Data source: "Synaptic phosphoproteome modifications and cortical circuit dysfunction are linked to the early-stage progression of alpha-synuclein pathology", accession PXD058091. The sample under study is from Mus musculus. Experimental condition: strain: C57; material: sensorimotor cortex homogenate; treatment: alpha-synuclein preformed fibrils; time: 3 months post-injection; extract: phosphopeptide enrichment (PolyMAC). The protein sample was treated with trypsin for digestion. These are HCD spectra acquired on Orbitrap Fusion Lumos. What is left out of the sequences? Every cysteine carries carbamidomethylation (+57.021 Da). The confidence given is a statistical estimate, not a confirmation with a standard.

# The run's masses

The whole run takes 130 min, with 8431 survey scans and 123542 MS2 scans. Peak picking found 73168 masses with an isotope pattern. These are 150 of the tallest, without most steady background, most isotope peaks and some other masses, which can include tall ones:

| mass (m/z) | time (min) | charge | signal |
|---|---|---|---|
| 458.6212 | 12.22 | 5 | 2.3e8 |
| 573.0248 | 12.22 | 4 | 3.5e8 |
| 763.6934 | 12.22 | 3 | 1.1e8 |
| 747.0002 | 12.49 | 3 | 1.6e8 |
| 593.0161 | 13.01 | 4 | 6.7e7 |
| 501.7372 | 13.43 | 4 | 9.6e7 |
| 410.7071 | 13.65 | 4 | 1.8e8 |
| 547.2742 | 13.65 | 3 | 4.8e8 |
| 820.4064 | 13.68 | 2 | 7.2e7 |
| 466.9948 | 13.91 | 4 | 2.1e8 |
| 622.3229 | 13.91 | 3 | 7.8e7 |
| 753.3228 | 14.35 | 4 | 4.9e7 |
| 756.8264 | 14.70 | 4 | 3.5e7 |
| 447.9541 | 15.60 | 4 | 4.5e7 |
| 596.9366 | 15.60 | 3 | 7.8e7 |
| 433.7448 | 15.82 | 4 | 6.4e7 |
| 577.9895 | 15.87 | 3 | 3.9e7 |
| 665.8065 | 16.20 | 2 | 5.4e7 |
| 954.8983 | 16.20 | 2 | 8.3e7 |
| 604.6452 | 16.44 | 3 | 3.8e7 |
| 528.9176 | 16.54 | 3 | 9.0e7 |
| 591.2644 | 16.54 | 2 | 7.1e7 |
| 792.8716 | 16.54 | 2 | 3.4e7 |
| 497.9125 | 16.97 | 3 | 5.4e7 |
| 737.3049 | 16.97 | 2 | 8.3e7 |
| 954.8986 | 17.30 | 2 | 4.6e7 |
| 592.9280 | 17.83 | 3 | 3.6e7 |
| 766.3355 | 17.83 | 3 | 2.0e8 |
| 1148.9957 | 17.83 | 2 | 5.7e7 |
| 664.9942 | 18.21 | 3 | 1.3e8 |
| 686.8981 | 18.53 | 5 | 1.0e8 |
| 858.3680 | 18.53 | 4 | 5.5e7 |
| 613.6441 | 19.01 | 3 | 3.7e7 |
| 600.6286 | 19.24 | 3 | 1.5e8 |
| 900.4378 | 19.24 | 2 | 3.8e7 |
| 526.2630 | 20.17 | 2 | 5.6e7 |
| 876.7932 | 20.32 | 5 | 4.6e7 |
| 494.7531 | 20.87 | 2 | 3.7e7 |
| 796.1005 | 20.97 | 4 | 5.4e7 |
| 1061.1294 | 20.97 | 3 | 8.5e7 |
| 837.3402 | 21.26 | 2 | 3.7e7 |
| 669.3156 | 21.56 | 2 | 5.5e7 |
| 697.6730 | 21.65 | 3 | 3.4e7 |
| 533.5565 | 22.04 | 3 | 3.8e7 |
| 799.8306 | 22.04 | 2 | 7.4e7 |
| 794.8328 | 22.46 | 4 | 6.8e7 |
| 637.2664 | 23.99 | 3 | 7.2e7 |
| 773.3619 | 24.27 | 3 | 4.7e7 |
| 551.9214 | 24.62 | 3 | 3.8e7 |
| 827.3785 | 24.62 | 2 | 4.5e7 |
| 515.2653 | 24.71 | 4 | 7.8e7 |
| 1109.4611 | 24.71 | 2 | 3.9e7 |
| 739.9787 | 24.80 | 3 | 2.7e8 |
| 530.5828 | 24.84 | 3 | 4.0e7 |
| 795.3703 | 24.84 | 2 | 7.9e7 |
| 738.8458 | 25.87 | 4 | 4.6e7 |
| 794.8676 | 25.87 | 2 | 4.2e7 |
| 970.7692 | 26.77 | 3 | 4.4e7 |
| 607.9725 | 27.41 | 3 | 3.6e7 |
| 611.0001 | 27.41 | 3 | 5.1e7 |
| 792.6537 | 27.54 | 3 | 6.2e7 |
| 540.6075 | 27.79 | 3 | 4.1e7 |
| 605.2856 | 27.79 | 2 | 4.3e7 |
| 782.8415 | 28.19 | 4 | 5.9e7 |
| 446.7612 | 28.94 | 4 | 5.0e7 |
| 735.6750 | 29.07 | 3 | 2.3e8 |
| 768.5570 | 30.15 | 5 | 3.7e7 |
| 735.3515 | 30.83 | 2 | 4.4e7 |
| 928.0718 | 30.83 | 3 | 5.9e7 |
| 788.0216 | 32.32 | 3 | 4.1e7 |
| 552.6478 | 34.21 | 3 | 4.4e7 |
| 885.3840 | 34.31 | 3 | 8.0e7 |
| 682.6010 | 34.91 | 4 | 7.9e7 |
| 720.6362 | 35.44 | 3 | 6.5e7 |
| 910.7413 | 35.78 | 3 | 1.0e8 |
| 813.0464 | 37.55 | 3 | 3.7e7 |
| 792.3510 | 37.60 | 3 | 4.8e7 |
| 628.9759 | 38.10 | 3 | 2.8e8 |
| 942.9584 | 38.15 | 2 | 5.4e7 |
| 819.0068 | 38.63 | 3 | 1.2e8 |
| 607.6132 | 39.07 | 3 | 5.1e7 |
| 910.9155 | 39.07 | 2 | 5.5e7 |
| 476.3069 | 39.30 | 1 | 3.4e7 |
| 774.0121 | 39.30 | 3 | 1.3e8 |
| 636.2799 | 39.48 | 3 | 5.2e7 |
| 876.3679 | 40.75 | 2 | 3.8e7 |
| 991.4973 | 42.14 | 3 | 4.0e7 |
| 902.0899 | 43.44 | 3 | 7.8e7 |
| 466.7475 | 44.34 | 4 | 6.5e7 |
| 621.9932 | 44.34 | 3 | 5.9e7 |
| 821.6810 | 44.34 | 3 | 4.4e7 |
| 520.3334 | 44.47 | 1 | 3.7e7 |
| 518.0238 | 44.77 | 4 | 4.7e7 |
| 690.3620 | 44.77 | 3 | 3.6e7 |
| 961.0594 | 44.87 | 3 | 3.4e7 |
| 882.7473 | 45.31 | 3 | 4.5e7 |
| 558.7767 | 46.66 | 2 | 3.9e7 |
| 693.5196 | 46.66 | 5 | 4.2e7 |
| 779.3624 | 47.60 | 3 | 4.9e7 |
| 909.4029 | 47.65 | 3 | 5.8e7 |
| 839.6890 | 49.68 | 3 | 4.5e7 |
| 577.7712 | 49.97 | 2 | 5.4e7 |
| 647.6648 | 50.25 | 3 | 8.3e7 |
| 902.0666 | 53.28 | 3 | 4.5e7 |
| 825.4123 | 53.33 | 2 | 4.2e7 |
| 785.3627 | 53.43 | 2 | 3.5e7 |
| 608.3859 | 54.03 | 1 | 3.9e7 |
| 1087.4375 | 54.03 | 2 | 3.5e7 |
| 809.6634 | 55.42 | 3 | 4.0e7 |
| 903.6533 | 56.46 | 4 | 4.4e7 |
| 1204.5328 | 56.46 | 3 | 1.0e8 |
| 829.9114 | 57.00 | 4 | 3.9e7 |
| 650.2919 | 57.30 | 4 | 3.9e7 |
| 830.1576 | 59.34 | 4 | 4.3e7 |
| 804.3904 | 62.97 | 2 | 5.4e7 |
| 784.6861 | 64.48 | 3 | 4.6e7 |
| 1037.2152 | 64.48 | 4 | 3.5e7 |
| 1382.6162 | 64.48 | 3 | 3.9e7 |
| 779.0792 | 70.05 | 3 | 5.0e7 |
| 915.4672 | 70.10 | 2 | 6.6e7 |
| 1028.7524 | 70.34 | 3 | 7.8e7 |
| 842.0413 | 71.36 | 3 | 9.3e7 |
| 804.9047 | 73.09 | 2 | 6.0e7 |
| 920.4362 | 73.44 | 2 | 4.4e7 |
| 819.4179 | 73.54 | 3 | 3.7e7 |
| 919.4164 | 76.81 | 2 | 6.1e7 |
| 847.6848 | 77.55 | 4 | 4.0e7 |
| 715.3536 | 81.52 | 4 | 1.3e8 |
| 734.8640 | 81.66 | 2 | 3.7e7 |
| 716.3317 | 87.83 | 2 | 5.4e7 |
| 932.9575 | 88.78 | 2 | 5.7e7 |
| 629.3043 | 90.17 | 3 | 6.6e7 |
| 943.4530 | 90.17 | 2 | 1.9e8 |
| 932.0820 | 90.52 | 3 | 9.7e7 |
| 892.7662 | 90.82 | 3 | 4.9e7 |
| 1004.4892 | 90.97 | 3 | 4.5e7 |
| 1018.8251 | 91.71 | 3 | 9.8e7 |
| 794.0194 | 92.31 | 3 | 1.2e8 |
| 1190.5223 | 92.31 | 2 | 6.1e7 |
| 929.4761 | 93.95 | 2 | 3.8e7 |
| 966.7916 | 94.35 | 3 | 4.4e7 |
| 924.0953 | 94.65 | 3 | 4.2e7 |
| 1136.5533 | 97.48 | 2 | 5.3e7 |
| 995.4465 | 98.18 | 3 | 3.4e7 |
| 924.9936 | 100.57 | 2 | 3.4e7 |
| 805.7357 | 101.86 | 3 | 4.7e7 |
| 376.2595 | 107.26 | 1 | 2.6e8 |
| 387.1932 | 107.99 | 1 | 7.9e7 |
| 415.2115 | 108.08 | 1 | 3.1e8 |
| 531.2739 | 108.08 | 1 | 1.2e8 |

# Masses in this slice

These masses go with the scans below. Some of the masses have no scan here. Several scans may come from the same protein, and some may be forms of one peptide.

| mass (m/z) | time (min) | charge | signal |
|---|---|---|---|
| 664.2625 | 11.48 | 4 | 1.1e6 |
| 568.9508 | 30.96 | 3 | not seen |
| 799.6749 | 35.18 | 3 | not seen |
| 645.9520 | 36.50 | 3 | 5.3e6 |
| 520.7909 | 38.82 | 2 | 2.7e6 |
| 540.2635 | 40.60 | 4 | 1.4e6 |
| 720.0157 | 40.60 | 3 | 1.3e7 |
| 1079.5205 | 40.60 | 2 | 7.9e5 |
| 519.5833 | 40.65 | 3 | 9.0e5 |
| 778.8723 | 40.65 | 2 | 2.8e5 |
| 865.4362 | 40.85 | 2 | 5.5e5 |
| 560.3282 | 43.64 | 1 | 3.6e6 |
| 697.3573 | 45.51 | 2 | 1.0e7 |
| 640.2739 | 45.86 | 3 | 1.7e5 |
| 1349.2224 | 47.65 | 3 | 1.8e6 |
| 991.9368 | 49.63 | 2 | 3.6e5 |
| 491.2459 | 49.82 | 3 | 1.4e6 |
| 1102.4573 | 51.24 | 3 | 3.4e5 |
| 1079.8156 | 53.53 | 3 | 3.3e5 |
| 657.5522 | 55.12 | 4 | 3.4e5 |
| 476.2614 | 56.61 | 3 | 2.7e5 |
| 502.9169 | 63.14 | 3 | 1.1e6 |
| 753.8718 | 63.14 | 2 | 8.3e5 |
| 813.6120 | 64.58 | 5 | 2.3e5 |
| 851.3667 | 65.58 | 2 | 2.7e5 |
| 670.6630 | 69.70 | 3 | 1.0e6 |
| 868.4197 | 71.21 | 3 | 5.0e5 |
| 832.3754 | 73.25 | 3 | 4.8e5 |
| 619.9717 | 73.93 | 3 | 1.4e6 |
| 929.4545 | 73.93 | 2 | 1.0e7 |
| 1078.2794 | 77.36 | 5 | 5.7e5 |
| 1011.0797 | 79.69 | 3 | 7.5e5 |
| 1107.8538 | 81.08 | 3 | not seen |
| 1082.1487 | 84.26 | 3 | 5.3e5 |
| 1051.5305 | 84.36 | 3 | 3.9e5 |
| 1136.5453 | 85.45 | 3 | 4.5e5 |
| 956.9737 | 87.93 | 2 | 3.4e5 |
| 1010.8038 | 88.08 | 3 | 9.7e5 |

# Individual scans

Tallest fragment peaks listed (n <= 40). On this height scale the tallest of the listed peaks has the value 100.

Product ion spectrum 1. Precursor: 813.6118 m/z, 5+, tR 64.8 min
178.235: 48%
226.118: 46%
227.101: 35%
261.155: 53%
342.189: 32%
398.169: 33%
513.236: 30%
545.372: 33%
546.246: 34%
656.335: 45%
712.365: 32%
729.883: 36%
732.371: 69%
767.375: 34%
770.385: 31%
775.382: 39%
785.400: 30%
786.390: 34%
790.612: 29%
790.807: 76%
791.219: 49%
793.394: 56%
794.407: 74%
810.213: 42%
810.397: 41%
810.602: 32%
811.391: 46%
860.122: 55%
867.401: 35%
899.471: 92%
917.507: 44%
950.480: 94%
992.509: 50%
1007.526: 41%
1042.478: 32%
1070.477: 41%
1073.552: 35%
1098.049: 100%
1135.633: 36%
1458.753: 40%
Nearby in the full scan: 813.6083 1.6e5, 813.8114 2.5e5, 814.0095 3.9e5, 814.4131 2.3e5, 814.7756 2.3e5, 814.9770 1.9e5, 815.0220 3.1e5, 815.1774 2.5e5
Peak identities:
- 1098.049: y(19)++
- 899.471: y(15)++
- 732.371: y(19)+++
- 793.394: b(8)-H2O
- 860.122: y(23)+++
- 261.155: y(2)
- 992.509: b(20)-H3PO4++
- 811.391: b(8)
- 226.118: QP internal
- 656.335: b(19)+++
- 810.213: p-NH3^5
- 1007.526: b(10)
- 1458.753: y(12)
- 729.883: y(12)++
- 1135.633: b(11)
- 227.101: PE internal
- 398.169: PDGQ internal
- 342.189: b(3)
- 712.365: PLTDRE internal
Candidates: {"QGRPSPTSPVKPSS(ph)PASKPDGQPELPLTDREMEILNK": 0.60, "QGRPSPTSPVKPS(ph)SPASKPDGQPELPLTDREMEILNK": 0.15, "QGRPSPTSPVKPSSPAS(ph)KPDGQPELPLTDREMEILNK": 0.10}
The fragments leave the site open.

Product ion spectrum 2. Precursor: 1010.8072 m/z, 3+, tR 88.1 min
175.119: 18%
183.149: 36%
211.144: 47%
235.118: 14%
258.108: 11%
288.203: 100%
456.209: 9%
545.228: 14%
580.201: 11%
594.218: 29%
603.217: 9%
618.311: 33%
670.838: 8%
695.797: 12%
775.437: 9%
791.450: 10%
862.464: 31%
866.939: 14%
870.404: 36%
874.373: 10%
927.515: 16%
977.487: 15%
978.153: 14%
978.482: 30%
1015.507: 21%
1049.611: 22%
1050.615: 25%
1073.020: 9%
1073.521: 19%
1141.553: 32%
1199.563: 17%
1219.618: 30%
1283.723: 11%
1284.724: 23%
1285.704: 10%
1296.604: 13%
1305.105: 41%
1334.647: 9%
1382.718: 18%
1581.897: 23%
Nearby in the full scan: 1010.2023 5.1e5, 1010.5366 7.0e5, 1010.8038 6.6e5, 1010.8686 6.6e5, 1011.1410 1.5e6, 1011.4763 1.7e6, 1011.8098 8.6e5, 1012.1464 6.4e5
Peak identities:
- 288.203: y(2)
- 211.144: b(2)
- 1305.105: y(23)-H3PO4++
- 183.149: a(2)
- 1141.553: y(20)-H3PO4++
- 862.464: y(8)
- 978.482: b(17)-H3PO4++
- 1219.618: y(11)
- 1015.507: y(18)-H3PO4++
- 1073.521: y(19)-H3PO4++ isotope
- 175.119: y(1)
- 977.487: y(9)
- 866.939: y(15)++
- 978.153: p-H3PO4+++
- 580.201: PDDHD internal
- 1073.020: y(19)-H3PO4++
- 775.437: y(7)
- 1334.647: y(12)
Candidates: {"LPLPDDHDLS(ph)DRELDLEDSTALSDLR": 0.99}

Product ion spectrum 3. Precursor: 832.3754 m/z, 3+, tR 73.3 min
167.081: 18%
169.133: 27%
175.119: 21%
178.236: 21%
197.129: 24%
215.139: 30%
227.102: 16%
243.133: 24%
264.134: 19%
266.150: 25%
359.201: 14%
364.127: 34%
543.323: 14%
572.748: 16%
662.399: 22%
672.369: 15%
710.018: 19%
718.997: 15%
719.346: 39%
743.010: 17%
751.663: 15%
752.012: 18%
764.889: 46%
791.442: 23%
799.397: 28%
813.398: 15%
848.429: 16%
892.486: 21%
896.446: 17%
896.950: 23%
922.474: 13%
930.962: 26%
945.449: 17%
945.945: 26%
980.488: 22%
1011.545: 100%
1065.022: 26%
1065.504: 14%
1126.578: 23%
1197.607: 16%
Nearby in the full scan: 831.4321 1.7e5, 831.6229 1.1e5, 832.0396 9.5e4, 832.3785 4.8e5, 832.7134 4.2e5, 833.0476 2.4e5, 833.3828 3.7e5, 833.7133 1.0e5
Peak identities:
- 1011.545: y(9)
- 764.889: y(14)++
- 364.127: PVS(ph) internal
- 215.139: a(2)
- 799.397: y(15)-H3PO4++
- 945.945: y(17)++ isotope
- 243.133: b(2)
- 896.950: y(17)-H3PO4++ isotope
- 1126.578: y(10)
- 175.119: y(1)
- 945.449: y(17)++
- 896.446: y(17)-H3PO4++
- 1197.607: y(11)
- 672.369: y(6)
- 543.323: y(5)
- 359.201: y(3)
Candidates: {"LEPVS(ph)PPS(ph)PPHADPELELAPSR": 0.90}

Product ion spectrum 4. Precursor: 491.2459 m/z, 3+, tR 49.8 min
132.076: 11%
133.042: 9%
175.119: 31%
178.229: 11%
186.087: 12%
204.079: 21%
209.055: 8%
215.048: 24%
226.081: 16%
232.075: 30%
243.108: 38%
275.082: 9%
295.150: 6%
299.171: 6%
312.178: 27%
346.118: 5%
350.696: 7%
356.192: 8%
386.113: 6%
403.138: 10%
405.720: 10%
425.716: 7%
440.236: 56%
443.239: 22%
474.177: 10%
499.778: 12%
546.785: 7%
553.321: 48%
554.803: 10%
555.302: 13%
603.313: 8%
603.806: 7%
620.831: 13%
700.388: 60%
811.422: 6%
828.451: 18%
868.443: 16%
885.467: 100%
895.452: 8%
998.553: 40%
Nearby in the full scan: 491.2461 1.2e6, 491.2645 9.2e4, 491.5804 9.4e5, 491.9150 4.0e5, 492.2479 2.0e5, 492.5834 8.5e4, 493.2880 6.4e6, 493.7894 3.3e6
Peak identities:
- 885.467: y(7)
- 700.388: y(5)
- 440.236: y(3)
- 553.321: y(4)
- 998.553: y(8)
- 243.108: NQ internal
- 175.119: y(1)
- 232.075: b(2)
- 312.178: y(2)
- 443.239: y(7)++
- 204.079: a(2)
- 828.451: y(6)
- 868.443: y(7)-NH3
- 620.831: y(10)++
- 555.302: y(9)-NH3++
- 499.778: y(8)++
- 186.087: GQ internal
- 474.177: b(4)
- 403.138: CNQ internal
- 275.082: CN internal
- 133.042: imm(C(cam))
- 356.192: NQL internal
- 350.696: y(5)++
- 811.422: y(6)-NH3
- 299.171: QLG internal
- 295.150: y(2)-NH3
- 346.118: b(3)
Candidates: {"ACNQLGQFLQHR": 0.99}

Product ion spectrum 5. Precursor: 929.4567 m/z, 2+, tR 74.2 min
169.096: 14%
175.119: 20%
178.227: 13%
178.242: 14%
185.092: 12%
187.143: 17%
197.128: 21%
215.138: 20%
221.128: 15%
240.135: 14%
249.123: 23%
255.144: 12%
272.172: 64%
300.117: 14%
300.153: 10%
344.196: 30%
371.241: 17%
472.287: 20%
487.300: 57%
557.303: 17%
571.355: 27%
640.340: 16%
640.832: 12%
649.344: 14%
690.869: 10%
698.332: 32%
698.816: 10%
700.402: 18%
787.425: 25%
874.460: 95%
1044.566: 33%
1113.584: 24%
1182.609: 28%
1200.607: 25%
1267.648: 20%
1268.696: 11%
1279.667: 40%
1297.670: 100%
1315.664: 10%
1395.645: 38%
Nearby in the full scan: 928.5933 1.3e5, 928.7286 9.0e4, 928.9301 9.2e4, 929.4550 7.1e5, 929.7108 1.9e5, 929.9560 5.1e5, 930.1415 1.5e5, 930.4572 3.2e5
Peak identities:
- 1297.670: y(13)-H3PO4
- 874.460: y(8)
- 272.172: y(2)
- 1395.645: y(13)
- 1044.566: y(10)
- 698.332: y(13)++
- 344.196: b(3)-H2O
- 571.355: y(5)
- 1200.607: y(12)-H3PO4
- 787.425: y(7)
- 1113.584: y(11)-H3PO4
- 249.123: TF internal
- 197.128: b(2)-H2O
- 175.119: y(1)
- 215.138: b(2)
- 472.287: y(4)
- 700.402: y(6)
- 557.303: y(11)-H3PO4++
- 187.143: a(2)
- 371.241: y(3)
- 221.128: TF-CO internal
- 649.344: y(13)-H3PO4++
- 185.092: PS internal
- 255.144: y(2)-NH3
Candidates: {"ITFTPSS(ph)GISSEVTVPR": 0.95}

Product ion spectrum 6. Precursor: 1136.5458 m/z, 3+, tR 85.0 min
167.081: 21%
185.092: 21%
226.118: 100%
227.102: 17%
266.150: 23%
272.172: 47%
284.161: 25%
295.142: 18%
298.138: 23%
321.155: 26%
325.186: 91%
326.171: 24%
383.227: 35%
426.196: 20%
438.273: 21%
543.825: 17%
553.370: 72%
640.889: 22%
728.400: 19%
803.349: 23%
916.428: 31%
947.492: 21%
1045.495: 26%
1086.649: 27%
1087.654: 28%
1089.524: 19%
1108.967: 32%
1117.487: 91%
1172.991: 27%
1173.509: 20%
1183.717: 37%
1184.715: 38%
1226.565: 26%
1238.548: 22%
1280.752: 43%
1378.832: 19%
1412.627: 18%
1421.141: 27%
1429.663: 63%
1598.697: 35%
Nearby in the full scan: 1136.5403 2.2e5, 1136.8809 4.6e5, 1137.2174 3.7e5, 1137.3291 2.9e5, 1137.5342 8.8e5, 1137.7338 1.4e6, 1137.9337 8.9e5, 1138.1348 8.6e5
Peak identities:
- 553.370: y(5)
- 1280.752: y(12)
- 1184.715: y(11) isotope
- 1183.717: y(11)
- 1087.654: y(10) isotope
- 1086.649: y(10)
- 1045.495: b(10)
- 640.889: y(12)++
- 438.273: y(8)-NH3++
- 543.825: y(10)++
Candidates: {"YSVHSIDTAATSTT(ph)PPGS(ph)PPPPPPLPEPPVLK": 0.25, "YSVHSIDTAATS(ph)TTPPGS(ph)PPPPPPLPEPPVLK": 0.05, "YSVHSIDTAATST(ph)TPPGS(ph)PPPPPPLPEPPVLK": 0.05, "something unlisted": 0.65}
The fragments leave the site open.

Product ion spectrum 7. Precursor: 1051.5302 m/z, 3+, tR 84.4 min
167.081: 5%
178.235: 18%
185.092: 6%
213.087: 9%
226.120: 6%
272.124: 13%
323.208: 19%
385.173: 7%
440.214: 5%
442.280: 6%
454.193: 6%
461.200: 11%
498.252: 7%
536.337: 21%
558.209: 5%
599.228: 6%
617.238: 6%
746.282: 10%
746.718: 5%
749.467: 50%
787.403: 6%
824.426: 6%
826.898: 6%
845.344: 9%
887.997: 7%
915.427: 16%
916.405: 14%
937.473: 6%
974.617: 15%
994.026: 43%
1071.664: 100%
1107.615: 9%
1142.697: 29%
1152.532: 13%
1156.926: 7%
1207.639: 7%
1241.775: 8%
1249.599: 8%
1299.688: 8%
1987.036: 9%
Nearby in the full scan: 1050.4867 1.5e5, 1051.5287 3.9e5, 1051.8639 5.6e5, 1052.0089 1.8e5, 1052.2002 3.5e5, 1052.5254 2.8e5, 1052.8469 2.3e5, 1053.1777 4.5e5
Peak identities:
- 1071.664: y(10)
- 749.467: y(7)
- 994.026: y(19)++
- 1142.697: y(11)
- 536.337: y(10)++
- 323.208: PPK internal
- 974.617: y(9)
- 272.124: b(3)-H2O
- 1987.036: y(19)
- 213.087: PD internal
- 1241.775: y(12)
- 385.173: PSAE internal
- 498.252: PSAEL internal
- 887.997: y(17)++
- 617.238: PDSTSE internal
- 185.092: b(2)-H2O
- 442.280: y(4)
Candidates: {"TTSVS(ph)PSAELLPDSTSEEVAPPKPPLPGIR": 0.55, "TTS(ph)VSPSAELLPDSTSEEVAPPKPPLPGIR": 0.10, "TT(ph)SVSPSAELLPDSTSEEVAPPKPPLPGIR": 0.10, "TTSVSPS(ph)AELLPDSTSEEVAPPKPPLPGIR": 0.05, "something unlisted": 0.20}
The fragments leave the site open.

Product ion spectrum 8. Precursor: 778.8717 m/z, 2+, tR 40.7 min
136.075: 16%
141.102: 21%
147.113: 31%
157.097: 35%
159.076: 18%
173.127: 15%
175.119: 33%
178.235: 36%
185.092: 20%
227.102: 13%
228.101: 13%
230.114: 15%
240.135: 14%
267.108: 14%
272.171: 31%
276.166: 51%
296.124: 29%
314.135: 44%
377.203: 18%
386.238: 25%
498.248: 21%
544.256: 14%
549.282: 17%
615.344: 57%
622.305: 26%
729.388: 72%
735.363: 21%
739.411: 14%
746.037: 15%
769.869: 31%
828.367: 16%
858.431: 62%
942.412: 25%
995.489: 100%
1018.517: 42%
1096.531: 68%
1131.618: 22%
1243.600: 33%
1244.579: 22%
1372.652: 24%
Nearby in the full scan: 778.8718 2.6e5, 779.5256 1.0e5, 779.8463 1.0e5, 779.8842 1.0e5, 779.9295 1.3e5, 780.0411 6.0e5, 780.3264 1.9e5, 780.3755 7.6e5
Peak identities:
- 995.489: y(8)
- 729.388: y(6)
- 1096.531: y(9)
- 858.431: y(7)
- 615.344: y(5)
- 276.166: y(2)
- 314.135: b(3)
- 157.097: a(2)
- 1243.600: y(10)
- 175.119: y(1)
- 769.869: p-H2O++
- 296.124: b(3)-H2O
- 622.305: y(10)++
- 1372.652: y(11)
- 498.248: y(8)++
- 735.363: y(12)++
- 185.092: b(2)
- 267.108: HE internal
- 227.102: PE internal
Candidates: {"SPEFTHENPLETR": 0.99}

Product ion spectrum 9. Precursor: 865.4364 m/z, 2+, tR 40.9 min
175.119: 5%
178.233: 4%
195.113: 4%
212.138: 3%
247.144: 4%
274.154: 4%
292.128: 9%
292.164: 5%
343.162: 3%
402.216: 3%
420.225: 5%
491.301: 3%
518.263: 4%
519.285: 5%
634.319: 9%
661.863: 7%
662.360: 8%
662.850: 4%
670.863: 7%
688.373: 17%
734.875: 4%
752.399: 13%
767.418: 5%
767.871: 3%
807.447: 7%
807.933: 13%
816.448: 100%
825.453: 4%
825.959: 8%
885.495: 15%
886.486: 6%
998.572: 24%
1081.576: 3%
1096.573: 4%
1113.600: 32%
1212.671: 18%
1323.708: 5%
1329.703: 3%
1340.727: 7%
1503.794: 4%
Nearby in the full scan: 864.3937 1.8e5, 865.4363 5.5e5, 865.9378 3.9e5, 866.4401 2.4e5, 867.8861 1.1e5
Peak identities:
- 816.448: p-H3PO4++
- 1113.600: y(10)-H3PO4
- 998.572: y(9)-H3PO4
- 1212.671: y(11)-H3PO4
- 688.373: y(6)
- 885.495: y(8)-H3PO4
- 752.399: y(13)-H3PO4++
- 634.319: b(5)
- 292.128: YQ internal
- 1340.727: y(12)-H3PO4
- 670.863: y(12)-H3PO4++
- 420.225: b(3)
- 175.119: y(1)
- 292.164: b(2)
- 519.285: b(4)
- 518.263: y(4)
- 274.154: b(2)-H2O
- 1503.794: y(13)-H3PO4
- 491.301: a(4)
- 402.216: b(3)-H2O
- 1329.703: b(12)-H3PO4
- 343.162: QVD internal
Candidates: {"KYQVDLS(ph)KGLTNQR": 0.99}

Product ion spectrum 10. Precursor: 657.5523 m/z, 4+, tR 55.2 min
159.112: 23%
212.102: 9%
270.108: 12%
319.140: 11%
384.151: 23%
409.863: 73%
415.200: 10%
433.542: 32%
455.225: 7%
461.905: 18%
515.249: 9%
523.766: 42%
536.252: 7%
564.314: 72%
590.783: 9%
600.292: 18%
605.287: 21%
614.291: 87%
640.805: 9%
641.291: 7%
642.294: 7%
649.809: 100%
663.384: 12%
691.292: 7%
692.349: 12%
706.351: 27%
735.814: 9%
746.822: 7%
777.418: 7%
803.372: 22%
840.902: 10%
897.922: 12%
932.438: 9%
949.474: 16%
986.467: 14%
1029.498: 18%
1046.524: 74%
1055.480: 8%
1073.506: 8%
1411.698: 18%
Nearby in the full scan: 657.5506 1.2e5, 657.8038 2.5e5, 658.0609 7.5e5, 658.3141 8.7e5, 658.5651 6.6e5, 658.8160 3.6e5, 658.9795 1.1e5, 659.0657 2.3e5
Peak identities: nothing assigned
Candidates: unidentified

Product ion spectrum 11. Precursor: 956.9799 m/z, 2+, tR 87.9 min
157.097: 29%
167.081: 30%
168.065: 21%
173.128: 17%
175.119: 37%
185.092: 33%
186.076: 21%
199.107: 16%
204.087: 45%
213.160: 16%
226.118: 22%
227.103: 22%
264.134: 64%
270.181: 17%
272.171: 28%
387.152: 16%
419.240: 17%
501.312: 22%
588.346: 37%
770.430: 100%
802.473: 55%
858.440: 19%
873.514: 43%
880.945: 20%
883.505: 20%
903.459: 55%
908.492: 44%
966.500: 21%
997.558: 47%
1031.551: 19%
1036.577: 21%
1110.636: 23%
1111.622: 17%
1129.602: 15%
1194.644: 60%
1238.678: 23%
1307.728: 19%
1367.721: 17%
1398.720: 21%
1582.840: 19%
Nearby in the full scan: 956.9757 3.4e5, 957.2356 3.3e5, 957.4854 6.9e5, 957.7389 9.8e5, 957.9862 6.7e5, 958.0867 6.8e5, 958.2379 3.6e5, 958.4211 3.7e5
Peak identities:
- 770.430: y(7)-H3PO4
- 997.558: y(9)-H3PO4
- 175.119: y(1)
- 272.171: y(2)
- 1110.636: y(10)-H3PO4
- 1398.720: y(12)-H3PO4
- 270.181: b(3)
- 419.240: y(3)
- 213.160: b(2)
Candidates: {"VLGFCQLNLPS(ph)GKFPR": 0.99}

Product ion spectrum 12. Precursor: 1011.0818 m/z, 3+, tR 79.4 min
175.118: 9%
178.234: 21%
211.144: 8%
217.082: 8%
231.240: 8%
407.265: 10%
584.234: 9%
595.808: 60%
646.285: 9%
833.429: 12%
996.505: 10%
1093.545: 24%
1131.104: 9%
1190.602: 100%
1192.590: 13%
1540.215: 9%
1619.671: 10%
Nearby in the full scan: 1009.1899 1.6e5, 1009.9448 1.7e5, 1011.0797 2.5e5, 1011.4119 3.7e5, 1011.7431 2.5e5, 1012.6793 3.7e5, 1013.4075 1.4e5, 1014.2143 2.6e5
Peak identities:
- 1190.602: y(10)
- 595.808: y(10)++
- 1093.545: y(9)
- 833.429: y(7)
- 996.505: y(8)
- 584.234: b(7)-H3PO4
- 175.118: y(1)
- 217.082: SE internal
- 211.144: LP internal
Candidates: {"AGAS(ph)EGEDEDDAADEDALPPYSELELSR": 0.60, "something unlisted": 0.40}

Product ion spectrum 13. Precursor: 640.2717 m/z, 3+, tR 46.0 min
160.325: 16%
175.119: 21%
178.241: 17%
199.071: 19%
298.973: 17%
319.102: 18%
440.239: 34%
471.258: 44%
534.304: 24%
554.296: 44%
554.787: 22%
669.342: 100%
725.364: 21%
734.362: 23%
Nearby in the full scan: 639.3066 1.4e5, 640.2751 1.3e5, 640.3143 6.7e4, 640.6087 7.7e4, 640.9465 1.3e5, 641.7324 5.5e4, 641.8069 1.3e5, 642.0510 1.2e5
Peak identities:
- 669.342: y(10)++
- 554.296: y(8)++
- 440.239: y(3)
- 175.119: y(1)
- 199.071: b(2)
Candidates: {"(pyro)-QSS(ph)SETELRWPDHQR": 0.50, "(pyro)-QSSS(ph)ETELRWPDHQR": 0.30, "(pyro)-QS(ph)SSETELRWPDHQR": 0.10}
The fragments leave the site open.

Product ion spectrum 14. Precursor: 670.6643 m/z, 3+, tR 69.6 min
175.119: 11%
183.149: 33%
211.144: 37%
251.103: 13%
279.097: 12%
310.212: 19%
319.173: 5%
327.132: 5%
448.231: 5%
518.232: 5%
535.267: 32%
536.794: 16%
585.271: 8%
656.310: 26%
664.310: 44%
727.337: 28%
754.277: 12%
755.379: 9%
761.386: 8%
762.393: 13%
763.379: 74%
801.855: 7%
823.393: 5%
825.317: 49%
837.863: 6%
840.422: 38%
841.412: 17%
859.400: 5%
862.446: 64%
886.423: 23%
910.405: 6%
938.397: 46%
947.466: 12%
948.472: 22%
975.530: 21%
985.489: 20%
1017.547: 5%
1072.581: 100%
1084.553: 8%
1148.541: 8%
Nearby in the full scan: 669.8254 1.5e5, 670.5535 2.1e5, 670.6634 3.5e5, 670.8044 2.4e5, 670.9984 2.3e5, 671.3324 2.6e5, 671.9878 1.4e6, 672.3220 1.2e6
Peak identities:
- 1072.581: y(9)
- 763.379: y(6)
- 862.446: y(7)
- 825.317: b(7)
- 938.397: b(8)
- 664.310: y(5)
- 840.422: b(8)-H3PO4
- 211.144: IP internal
- 183.149: IP-CO internal
- 535.267: y(4)
- 727.337: b(7)-H3PO4
- 975.530: y(8)
- 310.212: PLV internal
- 536.794: y(9)++
- 754.277: b(6)
- 175.119: y(1)
- 1148.541: b(10)
- 910.405: a(8)
- 448.231: y(3)
- 518.232: b(9)++
Candidates: {"KQDS(ph)SQAIPLVVESCIR": 0.65, "KQDSS(ph)QAIPLVVESCIR": 0.35}
The fragments leave the site open.
Likely interfering peptide: EKQPDNFFAGGEDCVVMVAHESGR, 4+, precursor 670.55. Ions: y(3) 319.173, y(5) 585.271, y(6) 656.310, y(7) 755.379, b(7) 859.400, y(8) 886.423, y(9) 985.489, y(10) 1084.553

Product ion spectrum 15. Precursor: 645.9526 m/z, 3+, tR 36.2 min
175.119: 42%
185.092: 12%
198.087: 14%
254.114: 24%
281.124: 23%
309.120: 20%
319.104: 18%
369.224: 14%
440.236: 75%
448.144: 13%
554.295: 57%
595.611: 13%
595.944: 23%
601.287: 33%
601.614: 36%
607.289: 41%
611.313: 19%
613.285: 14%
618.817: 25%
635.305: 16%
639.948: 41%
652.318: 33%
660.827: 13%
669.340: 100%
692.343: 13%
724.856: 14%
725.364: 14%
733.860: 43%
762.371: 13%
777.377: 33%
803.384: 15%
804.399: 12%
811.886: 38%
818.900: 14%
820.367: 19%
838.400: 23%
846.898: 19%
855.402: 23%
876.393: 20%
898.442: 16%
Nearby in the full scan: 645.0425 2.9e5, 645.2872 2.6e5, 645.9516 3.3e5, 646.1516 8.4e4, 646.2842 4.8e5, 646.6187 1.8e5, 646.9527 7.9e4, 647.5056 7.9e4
Peak identities:
- 669.340: y(10)++
- 440.236: y(3)
- 554.295: y(8)++
- 733.860: y(11)++
- 175.119: y(1)
- 639.948: p-H2O+++
- 811.886: y(13)-H3PO4++
- 652.318: y(5)
- 777.377: y(12)++
- 618.817: y(9)++
- 855.402: y(14)-H3PO4++
- 838.400: y(6)
- 725.364: y(11)-H2O++ isotope
- 724.856: y(11)-H2O++
- 198.087: b(2)-H2O
- 660.827: y(10)-NH3++
Candidates: {"QSS(ph)SETELRWPDHQR": 0.75, "QS(ph)SSETELRWPDHQR": 0.15, "QSSS(ph)ETELRWPDHQR": 0.05}
The fragments leave the site open.

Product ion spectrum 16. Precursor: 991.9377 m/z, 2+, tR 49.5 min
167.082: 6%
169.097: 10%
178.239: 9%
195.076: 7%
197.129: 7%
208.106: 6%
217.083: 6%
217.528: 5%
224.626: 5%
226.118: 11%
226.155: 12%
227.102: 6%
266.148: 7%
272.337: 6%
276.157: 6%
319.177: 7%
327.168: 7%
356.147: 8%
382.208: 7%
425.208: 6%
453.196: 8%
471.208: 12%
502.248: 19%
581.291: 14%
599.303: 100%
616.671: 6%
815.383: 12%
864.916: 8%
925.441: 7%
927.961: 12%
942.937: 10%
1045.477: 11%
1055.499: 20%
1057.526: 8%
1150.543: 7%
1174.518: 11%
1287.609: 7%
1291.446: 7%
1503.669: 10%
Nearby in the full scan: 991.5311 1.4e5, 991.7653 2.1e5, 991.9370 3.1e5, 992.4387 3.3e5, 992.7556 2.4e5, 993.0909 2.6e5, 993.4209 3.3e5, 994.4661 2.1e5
Peak identities:
- 599.303: y(5)
- 502.248: y(4)
- 581.291: y(5)-H2O
- 226.155: PK internal
- 815.383: y(7)
- 1174.518: y(10)
- 1045.477: y(9)
- 1503.669: y(13)
- 942.937: p-H3PO4++
- 453.196: EPPE internal
- 864.916: y(15)++
- 382.208: b(4)-H3PO4
- 1287.609: y(11)
- 276.157: y(2)
- 227.102: EP internal
- 217.083: SE internal
Candidates: {"SS(ph)PKSEIEVMSEPPEEK": 0.70, "S(ph)SPKSEIEVMSEPPEEK": 0.30}
The fragments leave the site open.

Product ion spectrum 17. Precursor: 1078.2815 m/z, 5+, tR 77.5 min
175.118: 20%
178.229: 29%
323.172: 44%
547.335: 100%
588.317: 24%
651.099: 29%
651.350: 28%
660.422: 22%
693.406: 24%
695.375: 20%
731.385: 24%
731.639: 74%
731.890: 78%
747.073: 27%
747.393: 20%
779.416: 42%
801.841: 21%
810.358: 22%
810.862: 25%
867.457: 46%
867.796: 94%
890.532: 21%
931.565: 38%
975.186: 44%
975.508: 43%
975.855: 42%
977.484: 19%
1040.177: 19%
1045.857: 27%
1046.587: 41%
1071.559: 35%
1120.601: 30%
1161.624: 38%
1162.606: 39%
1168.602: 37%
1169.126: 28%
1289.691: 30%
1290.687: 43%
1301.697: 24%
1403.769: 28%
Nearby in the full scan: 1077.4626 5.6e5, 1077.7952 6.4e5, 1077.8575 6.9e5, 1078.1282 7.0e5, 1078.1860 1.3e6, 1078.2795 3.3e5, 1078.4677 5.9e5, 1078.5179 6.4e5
Peak identities: nothing assigned
Candidates: no reliable match

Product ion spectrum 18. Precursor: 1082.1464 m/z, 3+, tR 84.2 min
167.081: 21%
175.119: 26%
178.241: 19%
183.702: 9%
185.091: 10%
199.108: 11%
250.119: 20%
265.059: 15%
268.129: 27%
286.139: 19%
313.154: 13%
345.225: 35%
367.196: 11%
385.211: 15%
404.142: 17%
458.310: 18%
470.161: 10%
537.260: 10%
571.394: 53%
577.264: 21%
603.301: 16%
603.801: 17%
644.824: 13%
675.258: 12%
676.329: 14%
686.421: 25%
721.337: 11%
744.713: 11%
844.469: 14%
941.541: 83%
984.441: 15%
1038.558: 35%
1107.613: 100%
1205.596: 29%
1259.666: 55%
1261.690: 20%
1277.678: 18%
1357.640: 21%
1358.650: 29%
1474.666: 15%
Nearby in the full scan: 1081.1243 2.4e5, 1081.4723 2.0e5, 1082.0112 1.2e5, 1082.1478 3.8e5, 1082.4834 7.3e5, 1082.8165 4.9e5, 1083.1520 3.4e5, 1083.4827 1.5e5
Peak identities:
- 1107.613: y(11)-H3PO4
- 941.541: y(9)
- 571.394: y(5)
- 345.225: y(3)
- 1205.596: y(11)
- 268.129: GVE-H2O internal
- 175.119: y(1)
- 686.421: y(6)
- 167.081: PS-H2O internal
- 286.139: GVE internal
- 458.310: y(4)
- 603.801: y(11)++ isotope
- 603.301: y(11)++
- 265.059: PS(ph) internal
- 385.211: PSTV internal
- 644.824: y(12)-H2O++
- 199.108: PT internal
- 185.091: PS internal
Candidates: {"DTSS(ph)NDINGGVEPTPSTVSTPS(ph)PSADLLGLR": 0.15, "DTS(ph)SNDINGGVEPTPSTVSTPS(ph)PSADLLGLR": 0.10, "DTSSNDINGGVEPTPSTVST(ph)PS(ph)PSADLLGLR": 0.10, "DT(ph)SSNDINGGVEPTPSTVSTPS(ph)PSADLLGLR": 0.05, "something unlisted": 0.60}
The fragments leave the site open.

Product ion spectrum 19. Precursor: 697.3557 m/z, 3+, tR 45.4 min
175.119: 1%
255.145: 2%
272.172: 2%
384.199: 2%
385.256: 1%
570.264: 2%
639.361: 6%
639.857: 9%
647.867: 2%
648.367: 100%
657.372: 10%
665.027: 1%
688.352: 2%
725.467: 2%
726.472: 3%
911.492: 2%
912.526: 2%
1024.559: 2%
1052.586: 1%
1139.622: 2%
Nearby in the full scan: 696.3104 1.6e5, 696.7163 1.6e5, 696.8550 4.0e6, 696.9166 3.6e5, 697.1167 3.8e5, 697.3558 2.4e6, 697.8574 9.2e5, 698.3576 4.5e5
Peak identities: nothing assigned
Candidates: unknown

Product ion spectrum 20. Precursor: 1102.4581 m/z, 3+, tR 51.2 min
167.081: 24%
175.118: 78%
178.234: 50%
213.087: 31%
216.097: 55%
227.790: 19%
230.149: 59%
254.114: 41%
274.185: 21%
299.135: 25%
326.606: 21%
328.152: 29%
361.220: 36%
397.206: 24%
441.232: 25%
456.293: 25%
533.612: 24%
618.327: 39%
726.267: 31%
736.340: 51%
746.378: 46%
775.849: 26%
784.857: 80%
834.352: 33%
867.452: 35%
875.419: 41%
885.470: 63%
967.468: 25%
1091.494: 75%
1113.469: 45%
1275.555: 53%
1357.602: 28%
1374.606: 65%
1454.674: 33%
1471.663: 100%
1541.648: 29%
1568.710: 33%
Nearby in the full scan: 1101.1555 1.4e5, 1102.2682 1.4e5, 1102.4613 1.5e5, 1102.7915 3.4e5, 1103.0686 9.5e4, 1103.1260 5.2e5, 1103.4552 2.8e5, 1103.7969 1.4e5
Peak identities:
- 1471.663: y(13)-H3PO4
- 784.857: y(14)-H3PO4++
- 175.118: y(1)
- 1091.494: y(9)
- 1374.606: y(12)-H3PO4
- 885.470: b(8)
- 230.149: TK internal
- 216.097: b(2)
- 1275.555: y(11)-H3PO4
- 736.340: y(13)-H3PO4++
- 746.378: y(6)
- 875.419: y(7)
- 618.327: y(5)
- 361.220: y(3)
- 867.452: b(8)-H2O
- 1568.710: y(14)-H3PO4
- 213.087: PD internal
- 328.152: PET internal
- 441.232: PETI internal
- 299.135: b(3)-H2O
- 274.185: y(2)
Candidates: {"NTTKPETIPDMEDS(ph)PPVS(ph)DSEEQQESVR": 0.85, "something unlisted": 0.15}

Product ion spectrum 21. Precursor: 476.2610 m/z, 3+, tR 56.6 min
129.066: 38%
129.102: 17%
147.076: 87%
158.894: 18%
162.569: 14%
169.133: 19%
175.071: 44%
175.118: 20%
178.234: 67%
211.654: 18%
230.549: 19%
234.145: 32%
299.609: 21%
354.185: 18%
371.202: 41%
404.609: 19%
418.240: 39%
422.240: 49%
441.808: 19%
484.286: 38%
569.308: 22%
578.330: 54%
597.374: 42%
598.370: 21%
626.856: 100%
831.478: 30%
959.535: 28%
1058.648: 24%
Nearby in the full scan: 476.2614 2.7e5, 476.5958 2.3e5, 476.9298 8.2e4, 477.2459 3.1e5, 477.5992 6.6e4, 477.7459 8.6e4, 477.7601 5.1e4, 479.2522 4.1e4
Peak identities:
- 626.856: y(11)++
- 147.076: a(2)
- 578.330: y(10)++
- 422.240: PPVQ internal
- 175.071: b(2)
- 597.374: y(5)
- 371.202: y(3)
- 418.240: y(11)+++
- 484.286: y(4)
- 234.145: y(2)
- 831.478: y(7)
- 959.535: y(8)
- 569.308: PPVQF internal
- 129.102: y(1)-H2O
Candidates: {"SSPPVQFSLLHSK": 0.99}

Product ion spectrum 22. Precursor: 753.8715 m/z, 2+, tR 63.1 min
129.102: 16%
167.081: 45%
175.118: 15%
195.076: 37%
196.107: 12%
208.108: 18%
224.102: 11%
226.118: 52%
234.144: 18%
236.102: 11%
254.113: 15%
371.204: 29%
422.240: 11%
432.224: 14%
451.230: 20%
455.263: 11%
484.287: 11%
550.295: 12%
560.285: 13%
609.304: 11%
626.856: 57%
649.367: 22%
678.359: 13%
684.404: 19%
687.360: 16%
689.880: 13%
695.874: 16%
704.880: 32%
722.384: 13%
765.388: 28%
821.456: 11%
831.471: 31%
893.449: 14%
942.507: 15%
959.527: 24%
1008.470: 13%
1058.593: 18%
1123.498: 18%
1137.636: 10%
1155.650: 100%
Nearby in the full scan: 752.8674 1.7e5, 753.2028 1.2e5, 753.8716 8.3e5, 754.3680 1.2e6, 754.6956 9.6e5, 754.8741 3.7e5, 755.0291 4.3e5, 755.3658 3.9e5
Compared with scan 21, this peptide measures about 79.97 Da heavier. The peaks in common include that scan's y(2), y(3), y(4), y(7), y(8) and y(11)++.
Peak identities:
- 1155.650: y(10)
- 626.856: y(11)++
- 704.880: p-H3PO4++
- 831.471: y(7)
- 371.204: y(3)
- 959.527: y(8)
- 684.404: y(6)
- 234.144: y(2)
- 1058.593: y(9)
- 129.102: y(1)-H2O
- 942.507: y(8)-NH3
- 254.113: b(3)-H3PO4
- 484.287: y(4)
- 422.240: PPVQ internal
- 1137.636: y(10)-H2O
Candidates: {"SS(ph)PPVQFSLLHSK": 0.90, "S(ph)SPPVQFSLLHSK": 0.10}
The fragments leave the site open.

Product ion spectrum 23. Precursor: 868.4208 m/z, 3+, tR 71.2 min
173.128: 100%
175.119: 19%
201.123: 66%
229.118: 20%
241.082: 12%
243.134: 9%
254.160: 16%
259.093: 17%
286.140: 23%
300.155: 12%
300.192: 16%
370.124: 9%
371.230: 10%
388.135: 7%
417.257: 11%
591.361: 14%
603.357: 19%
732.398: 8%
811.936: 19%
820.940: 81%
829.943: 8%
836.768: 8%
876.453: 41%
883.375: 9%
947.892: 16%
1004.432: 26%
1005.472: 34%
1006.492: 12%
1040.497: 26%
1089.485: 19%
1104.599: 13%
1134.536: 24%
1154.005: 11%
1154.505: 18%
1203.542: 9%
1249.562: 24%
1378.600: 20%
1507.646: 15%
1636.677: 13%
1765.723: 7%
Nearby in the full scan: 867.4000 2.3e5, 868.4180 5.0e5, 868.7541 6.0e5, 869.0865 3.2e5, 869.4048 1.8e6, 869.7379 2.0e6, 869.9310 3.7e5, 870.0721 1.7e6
Peak identities: nothing assigned
Candidates: none found

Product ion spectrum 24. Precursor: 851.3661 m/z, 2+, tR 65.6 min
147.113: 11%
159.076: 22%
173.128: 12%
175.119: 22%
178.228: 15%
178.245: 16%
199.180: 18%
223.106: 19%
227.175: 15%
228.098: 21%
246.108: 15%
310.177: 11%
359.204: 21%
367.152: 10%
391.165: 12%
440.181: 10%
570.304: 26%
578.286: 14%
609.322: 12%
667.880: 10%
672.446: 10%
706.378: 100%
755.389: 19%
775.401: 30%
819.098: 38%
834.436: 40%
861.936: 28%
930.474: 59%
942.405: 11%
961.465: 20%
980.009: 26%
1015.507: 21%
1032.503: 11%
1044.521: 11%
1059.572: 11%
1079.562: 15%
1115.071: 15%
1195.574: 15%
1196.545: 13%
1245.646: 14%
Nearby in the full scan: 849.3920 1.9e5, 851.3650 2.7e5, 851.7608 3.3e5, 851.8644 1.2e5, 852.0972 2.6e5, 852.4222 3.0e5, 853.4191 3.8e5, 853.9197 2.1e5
Peak identities:
- 706.378: y(6)
- 775.401: y(7)-H3PO4
- 159.076: b(2)
- 228.098: b(3)-H2O
- 961.465: y(8)-H3PO4
- 246.108: b(3)
- 1195.574: y(10)-H3PO4
- 391.165: b(4)-H2O
- 609.322: y(5)
- 1032.503: y(9)-H3PO4
- 147.113: y(1)
- 310.177: y(2)
Candidates: {"SASYYAWS(ph)PPTTYK": 0.99}

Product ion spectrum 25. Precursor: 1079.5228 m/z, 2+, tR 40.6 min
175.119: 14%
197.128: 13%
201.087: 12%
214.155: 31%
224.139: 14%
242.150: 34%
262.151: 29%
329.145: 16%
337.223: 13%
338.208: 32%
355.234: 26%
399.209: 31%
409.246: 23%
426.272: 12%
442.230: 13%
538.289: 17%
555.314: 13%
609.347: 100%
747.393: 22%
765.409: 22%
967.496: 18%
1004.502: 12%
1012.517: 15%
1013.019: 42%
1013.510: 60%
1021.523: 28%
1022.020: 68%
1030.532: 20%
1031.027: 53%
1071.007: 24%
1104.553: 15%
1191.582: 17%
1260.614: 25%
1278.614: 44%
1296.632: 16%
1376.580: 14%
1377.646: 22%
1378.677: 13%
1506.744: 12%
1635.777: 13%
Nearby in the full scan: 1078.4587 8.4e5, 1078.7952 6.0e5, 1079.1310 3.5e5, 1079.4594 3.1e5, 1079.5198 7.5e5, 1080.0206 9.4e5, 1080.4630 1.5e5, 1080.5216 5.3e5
Peak identities:
- 609.347: y(5)
- 242.150: b(2)
- 338.208: b(3)-NH3
- 399.209: y(3)
- 214.155: a(2)
- 262.151: y(2)
- 355.234: b(3)
- 1071.007: p-NH3++
- 409.246: b(4)-NH3
- 765.409: b(7)-NH3
- 1030.532: p-H3PO4++
- 967.496: y(9)-H3PO4
- 1191.582: y(11)-H3PO4
- 538.289: b(5)-NH3
- 329.145: AEQ internal
- 1104.553: y(10)-H3PO4
- 175.119: y(1)
- 224.139: b(2)-H2O
- 555.314: b(5)
- 337.223: b(3)-H2O
- 442.230: LAEQ internal
- 201.087: AE internal
- 426.272: b(4)
Candidates: {"QLLAEQVSSHTTSS(ph)PLHSR": 0.90}

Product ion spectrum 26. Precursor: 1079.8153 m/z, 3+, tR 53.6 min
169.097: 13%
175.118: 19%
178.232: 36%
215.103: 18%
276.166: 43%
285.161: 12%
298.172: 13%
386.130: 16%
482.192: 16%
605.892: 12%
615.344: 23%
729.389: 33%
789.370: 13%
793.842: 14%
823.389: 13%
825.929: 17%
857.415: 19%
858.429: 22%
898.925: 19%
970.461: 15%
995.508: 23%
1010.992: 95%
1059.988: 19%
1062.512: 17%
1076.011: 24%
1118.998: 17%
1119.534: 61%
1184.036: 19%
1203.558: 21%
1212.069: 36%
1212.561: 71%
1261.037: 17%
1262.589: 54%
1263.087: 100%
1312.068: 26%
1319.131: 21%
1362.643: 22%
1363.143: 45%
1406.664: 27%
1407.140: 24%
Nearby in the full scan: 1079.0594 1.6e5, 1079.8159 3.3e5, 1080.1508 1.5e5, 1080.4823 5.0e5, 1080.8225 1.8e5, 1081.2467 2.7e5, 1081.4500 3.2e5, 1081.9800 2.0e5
Compared with scan 8, this peptide measures about 1680.70 Da heavier. The peaks in common include scan 8's y(1), y(2), y(5), y(6) and y(7).
Peak identities:
- 1263.087: y(22)-H3PO4++ isotope
- 1010.992: y(17)-H3PO4++
- 1212.561: y(21)-H3PO4++ isotope
- 1262.589: y(22)-H3PO4++
- 1363.143: y(24)-H3PO4++ isotope
- 276.166: y(2)
- 1212.069: y(21)-H3PO4++
- 729.389: y(6)
- 1312.068: b(23)++
- 615.344: y(5)
- 858.429: y(7)
- 1362.643: y(24)-H3PO4++
- 1319.131: y(23)-H3PO4++
- 1059.988: y(17)++
- 175.118: y(1)
- 215.103: b(2)
- 1261.037: y(21)++
Candidates: {"VDNSSLTGESEPQTRS(ph)PEFTHENPLETR": 0.50, "VDNSSLTGESEPQTRSPEFT(ph)HENPLETR": 0.30, "VDNSSLTGESEPQT(ph)RSPEFTHENPLETR": 0.05}
The fragments leave the site open.

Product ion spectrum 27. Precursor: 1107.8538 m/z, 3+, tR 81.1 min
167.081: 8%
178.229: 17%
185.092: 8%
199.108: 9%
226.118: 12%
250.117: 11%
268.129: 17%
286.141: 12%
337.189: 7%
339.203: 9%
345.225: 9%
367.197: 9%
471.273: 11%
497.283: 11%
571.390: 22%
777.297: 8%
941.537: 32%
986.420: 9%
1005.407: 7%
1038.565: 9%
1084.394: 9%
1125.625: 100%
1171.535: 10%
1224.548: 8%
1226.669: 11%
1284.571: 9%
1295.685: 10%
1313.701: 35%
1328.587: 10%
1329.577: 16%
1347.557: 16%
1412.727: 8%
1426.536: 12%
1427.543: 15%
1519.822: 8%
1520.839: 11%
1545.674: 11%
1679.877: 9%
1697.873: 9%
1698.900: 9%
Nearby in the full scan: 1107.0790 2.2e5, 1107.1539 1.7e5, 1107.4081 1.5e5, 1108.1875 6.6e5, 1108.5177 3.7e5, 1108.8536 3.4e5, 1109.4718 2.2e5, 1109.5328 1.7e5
Peak identities:
- 1125.625: y(11)
- 1313.701: y(13)
- 941.537: y(9)
- 571.390: y(5)
- 1427.543: b(13) isotope
- 1426.536: b(13)
- 1226.669: y(12)
- 471.273: y(9)++
- 1295.685: y(13)-H2O
- 199.108: PT internal
- 986.420: b(9)-H3PO4
- 1084.394: b(9)
- 345.225: y(3)
- 1679.877: y(17)-H2O
- 185.092: PS internal
- 167.081: PS-H2O internal
Candidates: {"RDT(ph)SSNDIN(deam)GGVEPTPSTVSTPSPSADLLGLR": 0.80, "RDT(ph)SSN(deam)DINGGVEPTPSTVSTPSPSADLLGLR": 0.10}

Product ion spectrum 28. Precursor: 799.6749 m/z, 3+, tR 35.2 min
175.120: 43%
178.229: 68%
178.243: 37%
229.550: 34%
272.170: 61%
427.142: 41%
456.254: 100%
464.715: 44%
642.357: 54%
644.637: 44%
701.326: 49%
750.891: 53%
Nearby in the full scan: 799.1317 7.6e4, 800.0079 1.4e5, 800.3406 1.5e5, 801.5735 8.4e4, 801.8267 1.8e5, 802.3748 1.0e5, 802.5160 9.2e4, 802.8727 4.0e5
Peak identities:
- 456.254: y(4)
- 272.170: y(2)
- 642.357: y(6)
- 175.120: y(1)
Candidates: {"VGECSGPAAVNNSS(ph)DTESVPSPR": 0.25, "VGECSGPAAVNNS(ph)SDTESVPSPR": 0.20, "VGECSGPAAVNNSSDT(ph)ESVPSPR": 0.10, "VGECS(ph)GPAAVNNSSDTESVPSPR": 0.05, "something unlisted": 0.40}
The fragments leave the site open.

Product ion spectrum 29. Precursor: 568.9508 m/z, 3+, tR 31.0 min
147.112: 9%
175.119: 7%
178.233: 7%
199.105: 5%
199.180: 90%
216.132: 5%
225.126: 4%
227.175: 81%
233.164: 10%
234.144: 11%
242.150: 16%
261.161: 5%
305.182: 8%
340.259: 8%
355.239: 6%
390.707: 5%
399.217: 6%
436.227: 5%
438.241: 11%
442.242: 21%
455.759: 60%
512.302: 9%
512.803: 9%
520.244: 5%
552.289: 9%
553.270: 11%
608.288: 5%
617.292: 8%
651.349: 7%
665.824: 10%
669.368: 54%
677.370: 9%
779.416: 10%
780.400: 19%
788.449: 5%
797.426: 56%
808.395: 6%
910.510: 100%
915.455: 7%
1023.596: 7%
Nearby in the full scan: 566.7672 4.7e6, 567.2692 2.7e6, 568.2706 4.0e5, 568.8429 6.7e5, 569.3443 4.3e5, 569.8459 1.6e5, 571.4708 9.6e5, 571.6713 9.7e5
Peak identities:
- 910.510: y(7)
- 455.759: y(7)++
- 797.426: y(6)
- 780.400: y(6)-NH3
- 779.416: y(6)-H2O
- 512.803: y(8)++ isotope
- 512.302: y(8)++
- 1023.596: y(8)
- 399.217: y(6)++
- 390.707: y(6)-NH3++
Candidates: {"AQ(deam)WKS(ph)LLSNQHRR": 0.35, "AQWKS(ph)LLSNQHRR as its M+1 isotope": 0.20, "something unlisted": 0.45}
The extra dalton could be deamidation or an isotope peak.

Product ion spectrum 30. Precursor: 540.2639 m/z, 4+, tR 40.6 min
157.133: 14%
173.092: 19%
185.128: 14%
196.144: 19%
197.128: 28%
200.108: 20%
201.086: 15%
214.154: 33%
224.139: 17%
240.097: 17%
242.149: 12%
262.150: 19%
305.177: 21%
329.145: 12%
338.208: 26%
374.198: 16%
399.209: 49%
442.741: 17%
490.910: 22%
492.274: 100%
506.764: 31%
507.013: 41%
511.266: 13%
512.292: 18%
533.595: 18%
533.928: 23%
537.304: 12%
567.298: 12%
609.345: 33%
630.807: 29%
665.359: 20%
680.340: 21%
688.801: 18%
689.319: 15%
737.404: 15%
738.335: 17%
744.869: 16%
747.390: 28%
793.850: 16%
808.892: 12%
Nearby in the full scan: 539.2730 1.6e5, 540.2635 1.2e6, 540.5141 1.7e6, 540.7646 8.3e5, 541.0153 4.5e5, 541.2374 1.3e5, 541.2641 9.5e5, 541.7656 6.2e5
Peak identities:
- 399.209: y(3)
- 609.345: y(5)
- 214.154: a(2)
- 338.208: b(3)-NH3
- 305.177: y(5)++
- 200.108: y(3)++
- 665.359: b(6)-H2O
- 262.150: y(2)
- 512.292: y(4)
- 688.801: y(12)++
- 738.335: y(13)++
- 224.139: b(2)-H2O
- 793.850: y(14)-NH3++
- 242.149: b(2)
- 329.145: AEQ internal
- 537.304: b(5)-H2O
Candidates: {"QLLAEQVSSHTTSS(ph)PLHSR": 0.40, "QLLAEQVSSHTTS(ph)SPLHSR": 0.10, "QLLAEQVSS(ph)HTTSSPLHSR": 0.10, "QLLAEQVS(ph)SHTTSSPLHSR": 0.10, "something unlisted": 0.30}
The fragments leave the site open.

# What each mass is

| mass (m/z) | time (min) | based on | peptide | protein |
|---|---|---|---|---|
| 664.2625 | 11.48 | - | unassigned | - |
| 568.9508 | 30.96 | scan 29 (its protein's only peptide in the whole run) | AQ(deam)WKS(ph)LLSNQHRR (only a guess) | Pde7b, if the peptide is right (rests on one peptide) |
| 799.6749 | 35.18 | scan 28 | VGECSGPAAVNNSS(ph)DTESVPSPR (only a guess) | Ncor2, if the peptide is right |
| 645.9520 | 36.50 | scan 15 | QSS(ph)SETELRWPDHQR (site uncertain) | Arpp21 |
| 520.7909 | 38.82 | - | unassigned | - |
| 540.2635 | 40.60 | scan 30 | QLLAEQVSSHTTSS(ph)PLHSR (only a guess) | Stx16, if the peptide is right |
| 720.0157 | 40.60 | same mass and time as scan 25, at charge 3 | QLLAEQVSSHTTSS(ph)PLHSR | Stx16 |
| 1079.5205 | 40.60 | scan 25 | QLLAEQVSSHTTSS(ph)PLHSR | Stx16 |
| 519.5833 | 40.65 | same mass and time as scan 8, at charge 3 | SPEFTHENPLETR | Atp1a2 |
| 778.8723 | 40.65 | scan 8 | SPEFTHENPLETR | Atp1a2 |
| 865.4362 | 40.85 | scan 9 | KYQVDLS(ph)KGLTNQR | Atp1a2 |
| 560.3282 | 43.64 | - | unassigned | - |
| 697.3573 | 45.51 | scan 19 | unassigned | - |
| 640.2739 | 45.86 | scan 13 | (pyro)-QSS(ph)SETELRWPDHQR (site uncertain) | Arpp21 |
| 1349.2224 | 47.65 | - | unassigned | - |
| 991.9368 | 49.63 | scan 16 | SS(ph)PKSEIEVMSEPPEEK (site uncertain) | Srgap2 |
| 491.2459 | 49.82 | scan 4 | ACNQLGQFLQHR | Ap2a1 (or a close relative) |
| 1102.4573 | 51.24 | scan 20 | NTTKPETIPDMEDS(ph)PPVS(ph)DSEEQQESVR | Dido1 |
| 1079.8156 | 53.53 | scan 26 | VDNSSLTGESEPQTRS(ph)PEFTHENPLETR (site uncertain) | Atp1a2 |
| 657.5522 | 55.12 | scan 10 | unassigned | - |
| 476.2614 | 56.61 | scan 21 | SSPPVQFSLLHSK | Ap2a1 |
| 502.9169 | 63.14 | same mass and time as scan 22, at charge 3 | SS(ph)PPVQFSLLHSK (site uncertain) | Ap2a1 |
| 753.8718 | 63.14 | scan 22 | SS(ph)PPVQFSLLHSK (site uncertain) | Ap2a1 |
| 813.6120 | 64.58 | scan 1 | QGRPSPTSPVKPSS(ph)PASKPDGQPELPLTDREMEILNK (site uncertain) | Rapgef1 |
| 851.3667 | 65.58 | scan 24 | SASYYAWS(ph)PPTTYK | Ildr2 |
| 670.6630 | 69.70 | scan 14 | KQDS(ph)SQAIPLVVESCIR (site uncertain) | Srgap2 |
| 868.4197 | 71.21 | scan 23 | unassigned | - |
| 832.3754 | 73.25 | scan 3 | LEPVS(ph)PPS(ph)PPHADPELELAPSR | Ncor2 |
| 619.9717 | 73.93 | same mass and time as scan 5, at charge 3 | ITFTPSS(ph)GISSEVTVPR | Tnr |
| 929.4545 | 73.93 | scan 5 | ITFTPSS(ph)GISSEVTVPR | Tnr |
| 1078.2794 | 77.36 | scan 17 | unassigned | - |
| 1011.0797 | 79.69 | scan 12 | AGAS(ph)EGEDEDDAADEDALPPYSELELSR (uncertain) | Ildr2, if the peptide is right |
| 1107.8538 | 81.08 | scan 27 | RDT(ph)SSNDIN(deam)GGVEPTPSTVSTPSPSADLLGLR (uncertain) | Ap2a1 |
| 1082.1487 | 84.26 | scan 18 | DTSS(ph)NDINGGVEPTPSTVSTPS(ph)PSADLLGLR (only a guess) | Ap2a1, if the peptide is right |
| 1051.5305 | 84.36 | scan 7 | TTSVS(ph)PSAELLPDSTSEEVAPPKPPLPGIR (site uncertain) | Rapgef1 |
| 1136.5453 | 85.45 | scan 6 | YSVHSIDTAATSTT(ph)PPGS(ph)PPPPPPLPEPPVLK (only a guess) | Dido1, if the peptide is right |
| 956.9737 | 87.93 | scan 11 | VLGFCQLNLPS(ph)GKFPR | Atp1a2 |
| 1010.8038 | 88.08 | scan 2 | LPLPDDHDLS(ph)DRELDLEDSTALSDLR | Syne1 |

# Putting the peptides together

- Scans 1 and 7: 2 peptides of CRK SH3-binding GNRP (Rapgef1, Q3UHC1). These scans cover residues 226-292 of its 1224 residues.
- Scans 4, 21, 22 and 27: 3 peptides of AP-2 complex subunit alpha-1 (Ap2a1, P17426). These scans cover residues 330-341, 517-529 and 633-664 of its 977 residues. 1 of the peptides could also come from a close relative. Scan 18 may belong here too.
- Scans 8, 9, 11 and 26: 4 peptides of Sodium/potassium-transporting ATPase subunit alpha-2 (Atp1a2, Q6PIE5). These scans cover residues 52-65, 211-238 and 549-564 of its 1020 residues.
- Scans 14 and 16: 2 peptides of SLIT-ROBO Rho GTPase-activating protein 2 (Srgap2, Q91Z67). These scans cover residues 497-513 and 795-811 of its 1071 residues.